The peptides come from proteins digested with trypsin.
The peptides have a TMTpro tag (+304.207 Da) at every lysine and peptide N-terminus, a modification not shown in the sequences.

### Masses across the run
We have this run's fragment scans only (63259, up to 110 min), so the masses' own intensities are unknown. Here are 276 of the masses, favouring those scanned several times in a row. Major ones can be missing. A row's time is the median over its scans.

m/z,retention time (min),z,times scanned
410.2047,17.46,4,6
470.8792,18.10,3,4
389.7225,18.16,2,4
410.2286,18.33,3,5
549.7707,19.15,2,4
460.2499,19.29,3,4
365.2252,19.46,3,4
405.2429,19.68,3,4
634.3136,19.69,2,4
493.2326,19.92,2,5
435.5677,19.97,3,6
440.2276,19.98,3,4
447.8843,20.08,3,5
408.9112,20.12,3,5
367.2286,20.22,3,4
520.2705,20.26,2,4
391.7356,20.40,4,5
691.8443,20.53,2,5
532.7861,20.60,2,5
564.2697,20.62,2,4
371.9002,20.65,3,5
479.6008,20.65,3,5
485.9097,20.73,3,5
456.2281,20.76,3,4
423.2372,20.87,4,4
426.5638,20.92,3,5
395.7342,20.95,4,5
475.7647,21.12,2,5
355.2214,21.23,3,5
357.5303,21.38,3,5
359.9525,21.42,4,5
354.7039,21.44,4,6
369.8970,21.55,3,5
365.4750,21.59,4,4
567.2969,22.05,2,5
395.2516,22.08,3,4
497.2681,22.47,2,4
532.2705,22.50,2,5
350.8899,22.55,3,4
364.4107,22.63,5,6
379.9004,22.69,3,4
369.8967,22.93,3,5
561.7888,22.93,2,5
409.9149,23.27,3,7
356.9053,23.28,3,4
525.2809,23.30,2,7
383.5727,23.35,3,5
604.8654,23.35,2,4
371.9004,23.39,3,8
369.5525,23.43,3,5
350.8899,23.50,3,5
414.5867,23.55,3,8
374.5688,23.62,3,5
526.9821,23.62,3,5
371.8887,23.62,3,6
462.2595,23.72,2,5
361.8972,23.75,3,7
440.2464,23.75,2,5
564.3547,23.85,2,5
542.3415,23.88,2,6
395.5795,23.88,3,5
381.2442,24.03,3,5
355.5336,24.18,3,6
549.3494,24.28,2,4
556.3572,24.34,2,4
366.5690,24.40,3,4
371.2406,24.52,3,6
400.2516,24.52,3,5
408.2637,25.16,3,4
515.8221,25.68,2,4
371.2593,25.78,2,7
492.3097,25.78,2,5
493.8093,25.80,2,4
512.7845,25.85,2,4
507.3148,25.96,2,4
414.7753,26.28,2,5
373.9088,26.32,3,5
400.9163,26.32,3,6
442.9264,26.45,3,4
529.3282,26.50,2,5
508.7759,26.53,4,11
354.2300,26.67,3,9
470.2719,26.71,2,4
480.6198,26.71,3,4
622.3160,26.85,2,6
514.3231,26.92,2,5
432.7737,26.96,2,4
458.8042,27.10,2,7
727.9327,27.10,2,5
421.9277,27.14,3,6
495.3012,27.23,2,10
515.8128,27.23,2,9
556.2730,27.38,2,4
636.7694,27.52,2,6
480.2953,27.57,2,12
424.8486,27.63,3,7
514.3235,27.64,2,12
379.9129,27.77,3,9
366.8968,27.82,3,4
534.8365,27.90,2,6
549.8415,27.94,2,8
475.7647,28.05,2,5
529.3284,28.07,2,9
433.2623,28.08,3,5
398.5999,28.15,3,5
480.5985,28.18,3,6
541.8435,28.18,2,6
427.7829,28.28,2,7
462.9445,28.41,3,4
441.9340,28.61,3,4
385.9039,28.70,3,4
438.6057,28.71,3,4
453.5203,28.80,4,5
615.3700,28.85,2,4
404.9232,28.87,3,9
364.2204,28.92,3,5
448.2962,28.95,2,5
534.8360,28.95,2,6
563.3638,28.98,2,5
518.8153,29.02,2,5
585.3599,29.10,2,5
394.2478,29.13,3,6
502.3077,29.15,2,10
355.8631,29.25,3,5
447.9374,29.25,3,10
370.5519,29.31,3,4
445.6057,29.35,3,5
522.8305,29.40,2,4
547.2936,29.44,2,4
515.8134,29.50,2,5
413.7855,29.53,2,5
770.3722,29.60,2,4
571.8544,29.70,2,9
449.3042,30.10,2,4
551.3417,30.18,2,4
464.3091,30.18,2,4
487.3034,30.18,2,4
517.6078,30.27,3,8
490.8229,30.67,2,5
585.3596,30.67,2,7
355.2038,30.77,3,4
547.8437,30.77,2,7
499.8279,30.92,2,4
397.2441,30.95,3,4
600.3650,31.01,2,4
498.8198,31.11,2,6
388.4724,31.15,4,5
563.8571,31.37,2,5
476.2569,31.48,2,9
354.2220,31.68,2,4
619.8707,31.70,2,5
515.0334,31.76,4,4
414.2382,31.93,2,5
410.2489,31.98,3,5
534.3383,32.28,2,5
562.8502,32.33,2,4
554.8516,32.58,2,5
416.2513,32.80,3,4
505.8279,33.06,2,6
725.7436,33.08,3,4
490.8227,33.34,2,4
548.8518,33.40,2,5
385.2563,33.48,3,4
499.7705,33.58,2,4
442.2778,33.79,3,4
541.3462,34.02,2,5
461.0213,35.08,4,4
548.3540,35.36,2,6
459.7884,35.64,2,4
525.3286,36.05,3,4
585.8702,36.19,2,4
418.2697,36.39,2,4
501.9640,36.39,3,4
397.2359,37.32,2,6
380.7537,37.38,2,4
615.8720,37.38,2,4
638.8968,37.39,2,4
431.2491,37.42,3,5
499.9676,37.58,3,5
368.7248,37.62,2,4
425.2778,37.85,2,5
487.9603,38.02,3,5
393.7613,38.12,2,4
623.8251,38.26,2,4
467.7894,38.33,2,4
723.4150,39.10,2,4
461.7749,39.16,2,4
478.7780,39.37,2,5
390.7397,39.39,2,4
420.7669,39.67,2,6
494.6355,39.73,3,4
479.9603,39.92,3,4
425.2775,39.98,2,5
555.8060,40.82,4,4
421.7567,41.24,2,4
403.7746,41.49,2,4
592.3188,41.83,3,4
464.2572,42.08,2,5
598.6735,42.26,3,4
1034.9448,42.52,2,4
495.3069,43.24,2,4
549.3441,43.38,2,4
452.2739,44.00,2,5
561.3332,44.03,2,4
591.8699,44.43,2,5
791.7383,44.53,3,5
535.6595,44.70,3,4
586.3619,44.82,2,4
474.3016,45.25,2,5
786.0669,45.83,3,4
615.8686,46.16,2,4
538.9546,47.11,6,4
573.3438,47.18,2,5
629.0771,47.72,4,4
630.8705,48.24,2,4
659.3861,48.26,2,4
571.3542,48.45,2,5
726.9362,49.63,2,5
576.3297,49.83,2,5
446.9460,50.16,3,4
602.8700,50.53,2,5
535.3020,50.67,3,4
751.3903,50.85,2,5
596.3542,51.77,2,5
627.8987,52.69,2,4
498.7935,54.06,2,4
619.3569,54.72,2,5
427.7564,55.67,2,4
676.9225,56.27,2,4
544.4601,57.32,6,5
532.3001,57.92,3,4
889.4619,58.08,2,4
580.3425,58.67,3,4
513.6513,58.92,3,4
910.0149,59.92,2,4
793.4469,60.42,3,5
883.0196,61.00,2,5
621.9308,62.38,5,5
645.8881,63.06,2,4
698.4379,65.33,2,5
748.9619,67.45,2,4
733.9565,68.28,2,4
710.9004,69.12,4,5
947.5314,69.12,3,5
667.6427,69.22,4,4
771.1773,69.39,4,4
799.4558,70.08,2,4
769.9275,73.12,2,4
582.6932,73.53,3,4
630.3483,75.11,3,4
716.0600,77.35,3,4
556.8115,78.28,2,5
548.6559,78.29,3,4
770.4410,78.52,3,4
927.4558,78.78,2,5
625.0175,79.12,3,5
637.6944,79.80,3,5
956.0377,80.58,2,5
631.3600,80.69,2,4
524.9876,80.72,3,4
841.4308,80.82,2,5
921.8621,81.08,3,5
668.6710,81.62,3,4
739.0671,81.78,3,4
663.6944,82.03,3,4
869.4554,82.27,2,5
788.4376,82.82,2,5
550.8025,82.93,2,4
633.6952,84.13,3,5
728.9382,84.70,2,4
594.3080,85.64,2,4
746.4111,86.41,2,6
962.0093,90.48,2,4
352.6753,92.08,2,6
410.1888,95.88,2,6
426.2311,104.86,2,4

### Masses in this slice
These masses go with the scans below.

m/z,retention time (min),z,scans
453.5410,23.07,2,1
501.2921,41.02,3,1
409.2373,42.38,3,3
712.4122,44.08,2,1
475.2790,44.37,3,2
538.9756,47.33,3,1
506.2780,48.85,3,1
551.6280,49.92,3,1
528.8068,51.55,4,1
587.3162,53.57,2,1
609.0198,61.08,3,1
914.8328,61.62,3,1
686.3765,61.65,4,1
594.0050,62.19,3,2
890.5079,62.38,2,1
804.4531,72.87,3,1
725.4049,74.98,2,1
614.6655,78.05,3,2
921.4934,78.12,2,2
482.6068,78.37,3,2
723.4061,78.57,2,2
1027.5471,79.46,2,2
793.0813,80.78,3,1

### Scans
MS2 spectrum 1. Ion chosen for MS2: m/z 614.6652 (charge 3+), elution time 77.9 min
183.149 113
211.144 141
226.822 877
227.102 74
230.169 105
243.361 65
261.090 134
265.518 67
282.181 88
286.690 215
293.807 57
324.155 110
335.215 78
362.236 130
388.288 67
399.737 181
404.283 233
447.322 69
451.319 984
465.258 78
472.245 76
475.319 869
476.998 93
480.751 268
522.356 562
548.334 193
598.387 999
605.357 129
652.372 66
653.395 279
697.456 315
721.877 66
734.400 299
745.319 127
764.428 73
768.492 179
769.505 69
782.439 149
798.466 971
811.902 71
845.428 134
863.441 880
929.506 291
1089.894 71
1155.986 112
Leading candidate: GLPPEMMEMAK (99%)
Fragment assignments: 324.155 (int(PPE)), 362.236 (b1), 447.322 (a2), 451.319 (y1), 475.319 (b2), 522.356 (y2), 653.395 (y3), 764.428 (y4-H2O), 782.439 (y4), 798.466 (b5), 929.506 (b6)

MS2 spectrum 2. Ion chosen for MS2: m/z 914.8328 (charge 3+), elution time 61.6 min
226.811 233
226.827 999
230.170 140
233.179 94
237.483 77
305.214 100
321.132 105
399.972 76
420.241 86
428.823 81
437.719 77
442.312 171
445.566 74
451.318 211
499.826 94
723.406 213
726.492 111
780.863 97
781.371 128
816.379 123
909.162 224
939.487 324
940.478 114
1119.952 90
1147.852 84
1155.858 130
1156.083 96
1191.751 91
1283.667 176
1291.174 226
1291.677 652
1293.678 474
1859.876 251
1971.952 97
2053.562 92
Leading candidate: RFDTDSGSFENAIDKK (90%)
Fragment assignments: 305.214 (whole tag), 442.312 (y2++), 451.318 (y1), 499.826 (y3++), 723.406 (b3), 780.863 (b11++), 781.371 (b11++ iso1), 816.379 (b12++), 909.162 (precursor-NH3+++), 939.487 (b5), 1859.876 (b14)

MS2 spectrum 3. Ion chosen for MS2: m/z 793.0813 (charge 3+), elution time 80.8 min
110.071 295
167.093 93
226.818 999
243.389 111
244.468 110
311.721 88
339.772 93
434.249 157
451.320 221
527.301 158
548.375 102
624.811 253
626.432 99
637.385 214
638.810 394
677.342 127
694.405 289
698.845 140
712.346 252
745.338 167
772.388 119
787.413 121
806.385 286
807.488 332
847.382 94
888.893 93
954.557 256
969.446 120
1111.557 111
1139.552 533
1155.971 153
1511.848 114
Leading candidate: DQEEYLGHFFLGGEK (99%)
Fragment assignments: 110.071 (Imm-H), 451.320 (y1), 637.385 (y3), 638.810 (b8++), 677.342 (b3), 694.405 (y4), 712.346 (b9++), 787.413 (precursor-NH3+++), 806.385 (b4), 807.488 (y5), 954.557 (y6), 969.446 (b5), 1111.557 (a7), 1139.552 (b7)

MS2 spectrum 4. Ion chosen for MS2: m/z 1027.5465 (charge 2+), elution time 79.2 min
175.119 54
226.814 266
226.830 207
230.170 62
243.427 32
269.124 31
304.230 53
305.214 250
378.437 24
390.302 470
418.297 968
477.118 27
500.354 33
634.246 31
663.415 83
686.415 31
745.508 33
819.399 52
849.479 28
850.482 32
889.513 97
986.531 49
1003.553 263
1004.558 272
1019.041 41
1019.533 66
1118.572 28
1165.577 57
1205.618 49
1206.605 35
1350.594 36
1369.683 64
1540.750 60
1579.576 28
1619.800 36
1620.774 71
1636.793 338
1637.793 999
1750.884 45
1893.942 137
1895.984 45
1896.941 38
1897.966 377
Leading candidate: LPGNYSDNPEYLVLR (99%)
Fragment assignments: 175.119 (y1), 269.124 (int(PGN)), 305.214 (whole tag), 390.302 (a1), 418.297 (b1), 500.354 (y4), 634.246 (int(PGNYSD)), 663.415 (y5), 686.415 (b4), 849.479 (b5), 889.513 (y7), 986.531 (y8-NH3), 1003.553 (y8), 1004.558 (y8 iso1), 1019.041 (precursor-NH3++), 1118.572 (y9), 1165.577 (b8), 1205.618 (y10), 1636.793 (y14)

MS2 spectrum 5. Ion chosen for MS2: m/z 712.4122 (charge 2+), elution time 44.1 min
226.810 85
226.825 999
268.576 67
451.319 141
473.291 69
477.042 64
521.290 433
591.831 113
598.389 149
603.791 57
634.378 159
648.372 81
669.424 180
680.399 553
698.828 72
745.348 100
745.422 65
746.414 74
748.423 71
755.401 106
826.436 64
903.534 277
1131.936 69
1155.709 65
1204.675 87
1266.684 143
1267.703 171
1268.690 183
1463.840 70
Leading candidate: TDPHAFK (95%)
Fragment assignments: 451.319 (y1), 521.290 (b2), 598.389 (y2), 669.424 (y3), 755.401 (b4), 826.436 (b5), 903.534 (y5)

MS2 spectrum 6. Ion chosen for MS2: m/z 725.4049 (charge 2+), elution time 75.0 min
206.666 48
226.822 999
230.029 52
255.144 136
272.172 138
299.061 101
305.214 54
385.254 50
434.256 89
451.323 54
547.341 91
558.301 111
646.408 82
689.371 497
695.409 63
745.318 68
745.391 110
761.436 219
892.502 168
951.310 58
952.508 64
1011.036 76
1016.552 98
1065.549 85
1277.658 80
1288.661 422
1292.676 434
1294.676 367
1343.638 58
Leading candidate: EIVDNW[Trp->Kynurenin]LPR (90%)
Fragment assignments: 255.144 (y2-NH3), 272.172 (y2), 305.214 (whole tag), 385.254 (y3), 434.256 (b1), 547.341 (b2), 558.301 (y4-NH3), 646.408 (b3), 689.371 (y5), 761.436 (b4), 1016.552 (y8), 1065.549 (b6)

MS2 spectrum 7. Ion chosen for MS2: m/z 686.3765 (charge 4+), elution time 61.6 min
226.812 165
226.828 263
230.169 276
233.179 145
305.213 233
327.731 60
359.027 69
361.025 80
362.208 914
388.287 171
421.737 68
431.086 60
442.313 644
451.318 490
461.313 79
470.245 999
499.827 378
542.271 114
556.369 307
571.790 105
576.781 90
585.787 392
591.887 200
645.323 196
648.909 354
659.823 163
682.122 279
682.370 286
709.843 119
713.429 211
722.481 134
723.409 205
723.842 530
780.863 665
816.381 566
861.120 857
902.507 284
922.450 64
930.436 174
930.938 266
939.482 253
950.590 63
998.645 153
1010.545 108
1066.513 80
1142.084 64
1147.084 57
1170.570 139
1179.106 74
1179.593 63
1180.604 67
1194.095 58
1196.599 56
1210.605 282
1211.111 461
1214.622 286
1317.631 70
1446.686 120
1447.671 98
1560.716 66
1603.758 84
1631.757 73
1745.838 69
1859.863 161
Same neutral mass as scan 2, at another charge and at about the same time. The peaks in common include scan 2's b3, b5, b11++, b12++, b14, y1, y2++ and y3++.
Leading candidate: RFDTDSGSFENAIDKK (99%)
Fragment assignments: 305.213 (whole tag), 362.208 (b3++), 442.313 (y2++), 451.318 (y1), 461.313 (b1), 470.245 (b5++), 499.827 (y3++), 542.271 (b7++), 556.369 (y4++), 576.781 (b8-H2O++), 585.787 (b8++), 591.887 (y5++), 648.909 (y6++), 682.122 (precursor-NH3++++), 682.370 (precursor-NH3++++ iso1), 713.429 (y7++), 723.409 (b3), 723.842 (b10++), 780.863 (b11++), 816.381 (b12++), 902.507 (y11++), 922.450 (b5-NH3), 930.436 (b14++), 930.938 (b14++ iso1), 939.482 (b5), 998.645 (y3), 1010.545 (y13++), 1066.513 (b7-NH3), 1170.570 (b8), 1317.631 (b9), 1446.686 (b10), 1560.716 (b11), 1603.758 (a12), 1631.757 (b12), 1859.863 (b14)

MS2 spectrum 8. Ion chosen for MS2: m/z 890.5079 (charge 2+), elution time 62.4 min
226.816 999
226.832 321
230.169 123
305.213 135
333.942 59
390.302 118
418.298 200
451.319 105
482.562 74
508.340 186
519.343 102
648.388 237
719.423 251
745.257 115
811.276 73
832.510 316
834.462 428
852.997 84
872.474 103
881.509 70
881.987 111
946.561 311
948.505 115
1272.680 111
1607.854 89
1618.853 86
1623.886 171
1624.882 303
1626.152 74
Leading candidate: LTEALNPNDKG (99%)
Fragment assignments: 305.213 (whole tag), 390.302 (a1), 418.298 (b1), 508.340 (y2), 519.343 (b2), 648.388 (b3), 719.423 (b4), 832.510 (b5), 834.462 (y5), 852.997 (b10++), 881.509 (precursor-H2O++), 881.987 (precursor-NH3++), 946.561 (b6), 948.505 (y6), 1272.680 (b9)

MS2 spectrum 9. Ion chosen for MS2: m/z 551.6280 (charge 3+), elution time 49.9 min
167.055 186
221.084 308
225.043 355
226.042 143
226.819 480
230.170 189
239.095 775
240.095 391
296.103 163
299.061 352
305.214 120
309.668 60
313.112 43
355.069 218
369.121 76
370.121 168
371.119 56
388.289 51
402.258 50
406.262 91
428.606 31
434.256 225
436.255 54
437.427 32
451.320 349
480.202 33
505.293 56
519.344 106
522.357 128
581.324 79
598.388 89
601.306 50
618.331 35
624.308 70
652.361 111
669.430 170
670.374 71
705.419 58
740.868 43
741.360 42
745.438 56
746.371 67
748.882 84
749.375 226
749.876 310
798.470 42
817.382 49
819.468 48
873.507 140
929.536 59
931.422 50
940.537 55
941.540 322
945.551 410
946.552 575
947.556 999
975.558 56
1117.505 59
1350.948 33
Leading candidate: TLWNTDTDRAR (85%); something unlisted (15%)
Fragment assignments: 305.214 (whole tag), 309.668 (y5++), 402.258 (y3), 406.262 (b1), 519.344 (b2), 601.306 (y5-NH3), 618.331 (y5), 624.308 (y10++), 705.419 (b3), 817.382 (y7-NH3), 819.468 (b4), 931.422 (y8-NH3), 1117.505 (y9-NH3)

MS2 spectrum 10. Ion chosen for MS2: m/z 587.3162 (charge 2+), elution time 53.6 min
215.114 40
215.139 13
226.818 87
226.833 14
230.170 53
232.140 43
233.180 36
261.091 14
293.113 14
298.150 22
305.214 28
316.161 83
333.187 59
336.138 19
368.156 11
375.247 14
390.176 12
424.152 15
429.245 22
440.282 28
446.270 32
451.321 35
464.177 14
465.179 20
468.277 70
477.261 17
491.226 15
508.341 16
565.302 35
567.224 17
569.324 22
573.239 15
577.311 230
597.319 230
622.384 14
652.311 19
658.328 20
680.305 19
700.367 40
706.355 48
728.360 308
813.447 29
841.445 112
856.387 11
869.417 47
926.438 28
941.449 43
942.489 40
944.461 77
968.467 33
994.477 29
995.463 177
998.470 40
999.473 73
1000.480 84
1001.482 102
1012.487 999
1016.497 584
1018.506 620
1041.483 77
Leading candidate: YEMITGR (99%)
Fragment assignments: 215.114 (y2-NH3), 232.140 (y2), 305.214 (whole tag), 316.161 (y3-NH3), 333.187 (y3), 429.245 (y4-NH3), 440.282 (a1), 446.270 (y4), 468.277 (b1), 569.324 (a2), 577.311 (y5), 597.319 (b2), 700.367 (a3), 706.355 (y6), 728.360 (b3), 813.447 (a4), 841.445 (b4), 942.489 (b5)

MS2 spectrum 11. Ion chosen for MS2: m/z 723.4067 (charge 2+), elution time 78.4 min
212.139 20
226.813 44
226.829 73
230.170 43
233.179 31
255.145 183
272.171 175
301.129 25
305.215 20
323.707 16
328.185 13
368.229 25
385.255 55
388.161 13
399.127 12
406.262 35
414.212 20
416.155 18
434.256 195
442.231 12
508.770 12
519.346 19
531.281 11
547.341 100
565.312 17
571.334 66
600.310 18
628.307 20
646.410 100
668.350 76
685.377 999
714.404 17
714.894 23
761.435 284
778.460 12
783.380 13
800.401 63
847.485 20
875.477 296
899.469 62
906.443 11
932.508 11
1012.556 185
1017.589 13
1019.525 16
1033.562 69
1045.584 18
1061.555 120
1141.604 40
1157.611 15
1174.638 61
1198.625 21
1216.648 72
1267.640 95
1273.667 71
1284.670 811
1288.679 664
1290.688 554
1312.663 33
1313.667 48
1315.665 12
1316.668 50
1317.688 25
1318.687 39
Compared with scan 6, the neutral mass is about 4.00 Da lighter. Recurring here: that scan's b1, b2, b3, b4, y2 and y3. Moved by the same mass: scan 6's b6 to 1061.555, y5 to 685.377, y8 to 1012.556.
Leading candidate: EIVDNWLPR (99%)
Fragment assignments: 255.145 (y2-NH3), 272.171 (y2), 301.129 (int(NW)), 305.215 (whole tag), 328.185 (int(IVD)), 368.229 (y3-NH3), 385.255 (y3), 406.262 (a1), 414.212 (int(NWL)), 416.155 (int(DNW)), 434.256 (b1), 442.231 (int(IVDN)), 519.346 (a2), 547.341 (b2), 571.334 (y4), 646.410 (b3), 668.350 (y5-NH3), 685.377 (y5), 714.404 (precursor-H2O++), 714.894 (precursor-NH3++), 761.435 (b4), 783.380 (y6-NH3), 800.401 (y6), 847.485 (a5), 875.477 (b5), 899.469 (y7), 1012.556 (y8), 1033.562 (a6), 1061.555 (b6), 1157.611 (b7-NH3), 1174.638 (b7)

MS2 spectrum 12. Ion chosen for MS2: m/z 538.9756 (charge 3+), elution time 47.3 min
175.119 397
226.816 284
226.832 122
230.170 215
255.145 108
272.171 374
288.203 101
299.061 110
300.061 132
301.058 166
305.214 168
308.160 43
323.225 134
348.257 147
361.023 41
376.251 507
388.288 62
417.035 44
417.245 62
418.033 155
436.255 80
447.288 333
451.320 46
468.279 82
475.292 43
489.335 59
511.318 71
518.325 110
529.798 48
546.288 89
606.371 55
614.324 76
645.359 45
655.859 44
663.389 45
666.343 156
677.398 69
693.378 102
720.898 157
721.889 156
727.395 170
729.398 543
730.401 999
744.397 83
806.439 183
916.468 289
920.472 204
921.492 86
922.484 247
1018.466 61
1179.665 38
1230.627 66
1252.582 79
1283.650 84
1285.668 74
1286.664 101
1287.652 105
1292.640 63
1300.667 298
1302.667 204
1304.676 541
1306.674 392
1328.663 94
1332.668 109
Leading candidate: MTELKNDR (90%)
Fragment assignments: 175.119 (y1), 305.214 (whole tag), 436.255 (b1), 475.292 (y5++), 606.371 (b5++), 663.389 (b6++), 666.343 (b3), 720.898 (b7++), 1179.665 (y7)

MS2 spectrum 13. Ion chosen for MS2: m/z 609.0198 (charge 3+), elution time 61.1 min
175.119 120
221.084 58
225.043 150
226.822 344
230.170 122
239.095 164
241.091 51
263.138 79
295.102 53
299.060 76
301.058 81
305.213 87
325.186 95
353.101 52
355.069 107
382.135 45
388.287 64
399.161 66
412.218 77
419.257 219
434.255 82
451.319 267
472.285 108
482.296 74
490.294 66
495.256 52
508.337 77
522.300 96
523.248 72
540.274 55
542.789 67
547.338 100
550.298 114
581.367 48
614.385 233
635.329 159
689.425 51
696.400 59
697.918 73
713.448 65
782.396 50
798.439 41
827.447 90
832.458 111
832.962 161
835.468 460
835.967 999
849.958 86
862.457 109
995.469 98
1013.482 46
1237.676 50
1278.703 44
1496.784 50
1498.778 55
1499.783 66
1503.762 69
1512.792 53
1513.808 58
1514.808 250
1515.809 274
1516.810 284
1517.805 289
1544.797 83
Leading candidate: ELWEVKQER (90%)
Fragment assignments: 175.119 (y1), 305.213 (whole tag), 434.255 (b1), 482.296 (y5++), 547.338 (b2), 696.400 (y8++), 862.457 (b4), 1278.703 (y7)
Looks chimeric with: NTDFSGSVVYK, charge 3, m/z 609.00; its peaks: 451.319 (y1), 635.329 (b3), 713.448 (y3), 782.396 (b4), 1013.482 (b7)

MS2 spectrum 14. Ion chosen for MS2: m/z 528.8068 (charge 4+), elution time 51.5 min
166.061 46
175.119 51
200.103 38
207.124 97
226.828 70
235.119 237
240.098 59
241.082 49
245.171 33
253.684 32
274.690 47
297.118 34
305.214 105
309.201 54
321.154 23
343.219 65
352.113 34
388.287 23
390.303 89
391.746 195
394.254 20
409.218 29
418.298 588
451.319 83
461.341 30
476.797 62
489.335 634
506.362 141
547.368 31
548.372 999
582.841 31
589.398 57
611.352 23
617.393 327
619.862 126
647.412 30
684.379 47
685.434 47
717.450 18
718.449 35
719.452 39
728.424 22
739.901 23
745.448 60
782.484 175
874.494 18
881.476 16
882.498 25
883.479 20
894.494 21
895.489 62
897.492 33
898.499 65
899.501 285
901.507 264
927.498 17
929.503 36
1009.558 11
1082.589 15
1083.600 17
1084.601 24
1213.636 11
Leading candidate: LAQQEGQTGLPHPK (99%)
Fragment assignments: 200.103 (int(AQ)), 207.124 (int(PH-CO)), 235.119 (int(PH)), 274.690 (y2++), 305.214 (whole tag), 343.219 (y3++), 390.303 (a1), 391.746 (y4++), 418.298 (b1), 451.319 (y1), 461.341 (a2), 476.797 (y6++), 489.335 (b2), 548.372 (y2), 582.841 (y8-NH3++), 589.398 (a3), 611.352 (y9-NH3++), 617.393 (b3), 619.862 (y9++), 684.379 (y10++), 685.434 (y3), 728.424 (b4-NH3), 739.901 (y11-NH3++), 745.448 (b4), 782.484 (y4), 874.494 (b5)

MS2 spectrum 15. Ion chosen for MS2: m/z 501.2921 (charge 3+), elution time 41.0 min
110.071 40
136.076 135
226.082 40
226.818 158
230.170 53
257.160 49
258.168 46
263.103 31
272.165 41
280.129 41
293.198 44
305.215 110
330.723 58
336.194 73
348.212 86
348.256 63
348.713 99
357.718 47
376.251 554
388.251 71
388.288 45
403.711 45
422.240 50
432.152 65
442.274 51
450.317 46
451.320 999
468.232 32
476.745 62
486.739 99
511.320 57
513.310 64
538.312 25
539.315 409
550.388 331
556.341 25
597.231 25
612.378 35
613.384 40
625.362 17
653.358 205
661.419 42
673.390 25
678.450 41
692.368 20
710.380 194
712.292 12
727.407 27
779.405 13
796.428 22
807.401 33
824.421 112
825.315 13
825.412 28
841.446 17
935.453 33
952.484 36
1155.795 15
Leading candidate: AYNGNQVK (99%)
Fragment assignments: 136.076 (Imm-Y), 305.215 (whole tag), 348.256 (a1), 376.251 (b1), 451.320 (y1), 511.320 (a2), 539.315 (b2), 550.388 (y2), 625.362 (a3), 653.358 (b3), 661.419 (y3-NH3), 678.450 (y3), 692.368 (b4-H2O), 710.380 (b4), 796.428 (a5), 807.401 (b5-NH3), 824.421 (b5), 935.453 (b6-NH3), 952.484 (b6)

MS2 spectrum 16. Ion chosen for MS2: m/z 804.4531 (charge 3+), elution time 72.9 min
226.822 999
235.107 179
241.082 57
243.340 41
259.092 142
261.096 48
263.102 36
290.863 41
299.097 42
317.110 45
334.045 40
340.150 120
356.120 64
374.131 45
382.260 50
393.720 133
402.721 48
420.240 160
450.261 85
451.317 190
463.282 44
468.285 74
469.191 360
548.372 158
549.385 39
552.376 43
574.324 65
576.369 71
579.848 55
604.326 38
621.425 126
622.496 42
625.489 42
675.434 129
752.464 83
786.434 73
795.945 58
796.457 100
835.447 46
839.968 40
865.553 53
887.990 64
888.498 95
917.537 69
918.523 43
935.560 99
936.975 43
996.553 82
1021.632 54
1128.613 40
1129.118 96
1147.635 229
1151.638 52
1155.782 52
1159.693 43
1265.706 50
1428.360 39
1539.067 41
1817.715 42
Leading candidate: DPSLSLYAIPDGDVKGR (90%)
Fragment assignments: 382.260 (y4++), 420.240 (b1), 468.285 (y6++), 574.324 (y8++), 604.326 (b3), 786.434 (b5-H2O), 795.945 (y12-NH3++), 917.537 (b6), 918.523 (y6-NH3), 935.560 (y6), 996.553 (y16++), 1147.635 (y8), 1151.638 (b8)

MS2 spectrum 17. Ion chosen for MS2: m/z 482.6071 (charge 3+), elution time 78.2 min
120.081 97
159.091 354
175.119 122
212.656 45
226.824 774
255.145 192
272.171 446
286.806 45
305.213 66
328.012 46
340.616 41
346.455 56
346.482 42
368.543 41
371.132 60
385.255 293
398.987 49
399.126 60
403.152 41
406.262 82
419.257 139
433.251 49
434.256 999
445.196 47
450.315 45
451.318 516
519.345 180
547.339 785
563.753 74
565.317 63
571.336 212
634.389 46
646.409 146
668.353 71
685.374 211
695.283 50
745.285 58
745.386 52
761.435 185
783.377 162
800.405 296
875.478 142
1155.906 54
The same neutral mass as scan 11, at another charge and at about the same time. Shared peaks include that scan's b3, b4, b5, y2, y3, y4, y5 and y6.
Leading candidate: EIVDNWLPR (99%)
Fragment assignments: 159.091 (Imm-W), 175.119 (y1), 255.145 (y2-NH3), 272.171 (y2), 305.213 (whole tag), 385.255 (y3), 406.262 (a1), 434.256 (b1), 519.345 (a2), 547.339 (b2), 571.336 (y4), 646.409 (b3), 668.353 (y5-NH3), 685.374 (y5), 761.435 (b4), 783.377 (y6-NH3), 800.405 (y6), 875.478 (b5)

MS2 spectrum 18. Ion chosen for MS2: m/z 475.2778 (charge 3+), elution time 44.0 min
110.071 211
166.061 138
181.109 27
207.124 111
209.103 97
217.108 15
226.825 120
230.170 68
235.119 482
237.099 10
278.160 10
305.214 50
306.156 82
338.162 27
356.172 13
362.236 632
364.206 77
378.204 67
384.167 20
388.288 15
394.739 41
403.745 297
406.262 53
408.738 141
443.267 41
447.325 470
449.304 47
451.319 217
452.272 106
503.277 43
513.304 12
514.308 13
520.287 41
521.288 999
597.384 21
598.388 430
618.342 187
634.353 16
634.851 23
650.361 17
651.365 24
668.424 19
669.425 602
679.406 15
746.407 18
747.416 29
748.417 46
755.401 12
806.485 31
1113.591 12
Same neutral mass as scan 5, in a different charge state and at about the same time. Shared peaks include scan 5's b2, b4, y1, y2 and y3.
Leading candidate: TDPHAFK (99%)
Fragment assignments: 110.071 (Imm-H), 181.109 (int(HA-CO)), 207.124 (int(PH-CO)), 209.103 (int(HA)), 235.119 (int(PH)), 305.214 (whole tag), 306.156 (int(PHA)), 356.172 (int(HAF)), 378.204 (b4++), 403.745 (y4++), 406.262 (b1), 451.319 (y1), 452.272 (y5++), 503.277 (b2-H2O), 521.288 (b2), 598.388 (y2), 618.342 (b3), 669.425 (y3), 755.401 (b4), 806.485 (y4)

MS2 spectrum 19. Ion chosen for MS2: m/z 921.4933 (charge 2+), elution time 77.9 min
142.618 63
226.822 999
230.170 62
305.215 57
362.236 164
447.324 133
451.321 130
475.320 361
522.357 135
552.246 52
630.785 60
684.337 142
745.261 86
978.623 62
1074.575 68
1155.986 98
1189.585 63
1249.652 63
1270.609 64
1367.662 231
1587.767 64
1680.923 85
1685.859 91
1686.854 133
Same neutral mass as scan 1, at another charge and at about the same time. Shared peaks include that scan's b1, b2, y1 and y2.
Leading candidate: GLPPEMMEMAK (99%)
Fragment assignments: 305.215 (whole tag), 362.236 (b1), 447.324 (a2), 451.321 (y1), 475.320 (b2), 522.357 (y2), 684.337 (y9++), 1189.585 (b8), 1270.609 (y8), 1367.662 (y9)

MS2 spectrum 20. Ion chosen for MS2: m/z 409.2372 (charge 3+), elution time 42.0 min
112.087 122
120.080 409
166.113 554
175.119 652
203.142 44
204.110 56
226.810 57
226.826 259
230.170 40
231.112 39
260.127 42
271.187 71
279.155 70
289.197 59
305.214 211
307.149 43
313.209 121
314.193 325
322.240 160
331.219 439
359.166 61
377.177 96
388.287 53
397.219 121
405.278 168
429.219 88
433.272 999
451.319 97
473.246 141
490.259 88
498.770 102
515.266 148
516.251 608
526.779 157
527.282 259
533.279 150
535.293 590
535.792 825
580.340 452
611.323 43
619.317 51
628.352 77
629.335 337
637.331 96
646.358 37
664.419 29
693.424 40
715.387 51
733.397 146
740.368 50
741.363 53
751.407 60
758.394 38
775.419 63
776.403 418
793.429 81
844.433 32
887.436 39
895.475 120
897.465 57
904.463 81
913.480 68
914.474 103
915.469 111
Leading candidate: QFLSDRR (98%)
Fragment assignments: 112.087 (Imm-R-NH3), 120.080 (Imm-F), 166.113 (y2++), 175.119 (y1), 305.214 (whole tag), 313.209 (y2-H2O), 314.193 (y2-NH3), 331.219 (y2), 359.166 (int(SDR)), 397.219 (y6++), 405.278 (a1), 429.219 (y3-NH3), 433.272 (b1), 515.266 (y4-H2O), 516.251 (y4-NH3), 533.279 (y4), 580.340 (b2), 628.352 (y5-H2O), 629.335 (y5-NH3), 646.358 (y5), 693.424 (b3), 775.419 (y6-H2O), 776.403 (y6-NH3), 793.429 (y6), 895.475 (b5)

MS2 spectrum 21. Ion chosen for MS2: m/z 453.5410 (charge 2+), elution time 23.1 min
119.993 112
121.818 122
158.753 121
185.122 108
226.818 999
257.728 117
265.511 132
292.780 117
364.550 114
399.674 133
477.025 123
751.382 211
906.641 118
Leading candidate: none found

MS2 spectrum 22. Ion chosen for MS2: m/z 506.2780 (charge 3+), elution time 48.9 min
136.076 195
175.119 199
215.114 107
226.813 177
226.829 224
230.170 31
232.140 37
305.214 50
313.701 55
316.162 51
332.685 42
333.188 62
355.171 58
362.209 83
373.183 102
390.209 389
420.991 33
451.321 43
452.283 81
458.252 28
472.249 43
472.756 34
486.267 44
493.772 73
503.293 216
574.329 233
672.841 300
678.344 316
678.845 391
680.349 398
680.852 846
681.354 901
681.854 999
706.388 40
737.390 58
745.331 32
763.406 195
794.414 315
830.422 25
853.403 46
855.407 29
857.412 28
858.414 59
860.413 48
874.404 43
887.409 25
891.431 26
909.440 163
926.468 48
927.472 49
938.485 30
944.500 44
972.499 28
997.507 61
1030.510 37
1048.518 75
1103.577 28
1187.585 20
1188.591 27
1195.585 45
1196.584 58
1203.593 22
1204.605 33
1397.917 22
Leading candidate: FRDGYAIGTGR (99%)
Fragment assignments: 136.076 (Imm-Y), 175.119 (y1), 215.114 (y2-NH3), 232.140 (y2), 305.214 (whole tag), 316.162 (y3-NH3), 333.188 (y3), 362.209 (b3++), 373.183 (y4-NH3), 390.209 (y4), 452.283 (b1), 472.249 (b5++), 486.267 (y5-NH3), 503.293 (y5), 574.329 (y6), 706.388 (b3-NH3), 737.390 (y7), 763.406 (b4-NH3), 794.414 (y8), 891.431 (y9-H2O), 909.440 (y9), 926.468 (b5-NH3), 927.472 (b5-NH3 iso1), 997.507 (b6-NH3), 1048.518 (y10-NH3)

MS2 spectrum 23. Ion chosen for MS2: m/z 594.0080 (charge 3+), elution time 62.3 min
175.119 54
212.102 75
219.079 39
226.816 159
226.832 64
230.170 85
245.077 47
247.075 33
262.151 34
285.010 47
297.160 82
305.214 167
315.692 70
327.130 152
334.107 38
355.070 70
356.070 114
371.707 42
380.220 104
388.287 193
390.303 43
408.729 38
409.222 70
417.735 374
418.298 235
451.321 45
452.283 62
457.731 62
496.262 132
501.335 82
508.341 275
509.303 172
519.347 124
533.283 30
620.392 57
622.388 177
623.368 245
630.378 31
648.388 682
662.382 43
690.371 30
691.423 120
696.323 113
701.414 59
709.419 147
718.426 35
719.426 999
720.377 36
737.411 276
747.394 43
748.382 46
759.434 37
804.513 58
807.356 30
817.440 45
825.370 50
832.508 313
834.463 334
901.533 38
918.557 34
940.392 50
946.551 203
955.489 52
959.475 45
The same neutral mass as scan 8, in a different charge state and at about the same time. Recurring here: scan 8's b1, b2, b3, b4, b5, b6, y2 and y5.
Leading candidate: LTEALNPNDKG (99%)
Fragment assignments: 212.102 (int(NP)), 305.214 (whole tag), 327.130 (int(PND)), 390.303 (a1), 408.729 (y5-H2O++), 409.222 (y5-NH3++), 417.735 (y5++), 418.298 (b1), 501.335 (b2-H2O), 508.341 (y2), 519.347 (b2), 620.392 (a3), 623.368 (y3), 630.378 (b3-H2O), 648.388 (b3), 662.382 (int(NDK)), 701.414 (b4-H2O), 719.426 (b4), 720.377 (y4-NH3), 737.411 (y4), 759.434 (int(PNDK)), 804.513 (a5), 817.440 (y5-NH3), 832.508 (b5), 834.463 (y5), 918.557 (a6), 946.551 (b6)

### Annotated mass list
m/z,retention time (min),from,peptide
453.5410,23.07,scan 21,unassigned
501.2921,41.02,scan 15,AYNGNQVK
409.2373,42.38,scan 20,QFLSDRR
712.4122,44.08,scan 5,TDPHAFK
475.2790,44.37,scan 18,TDPHAFK
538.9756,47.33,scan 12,MTELKNDR
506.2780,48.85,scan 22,FRDGYAIGTGR
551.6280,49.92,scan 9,TLWNTDTDRAR
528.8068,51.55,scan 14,LAQQEGQTGLPHPK
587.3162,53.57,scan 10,YEMITGR
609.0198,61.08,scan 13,ELWEVKQER
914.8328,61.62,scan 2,RFDTDSGSFENAIDKK
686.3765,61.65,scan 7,RFDTDSGSFENAIDKK
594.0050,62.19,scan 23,LTEALNPNDKG
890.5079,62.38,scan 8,LTEALNPNDKG
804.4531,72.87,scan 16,DPSLSLYAIPDGDVKGR
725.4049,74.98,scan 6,EIVDNW[Trp->Kynurenin]LPR
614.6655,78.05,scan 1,GLPPEMMEMAK
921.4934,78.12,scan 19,GLPPEMMEMAK
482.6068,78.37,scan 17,EIVDNWLPR
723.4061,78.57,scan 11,EIVDNWLPR
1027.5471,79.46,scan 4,LPGNYSDNPEYLVLR
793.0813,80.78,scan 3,DQEEYLGHFFLGGEK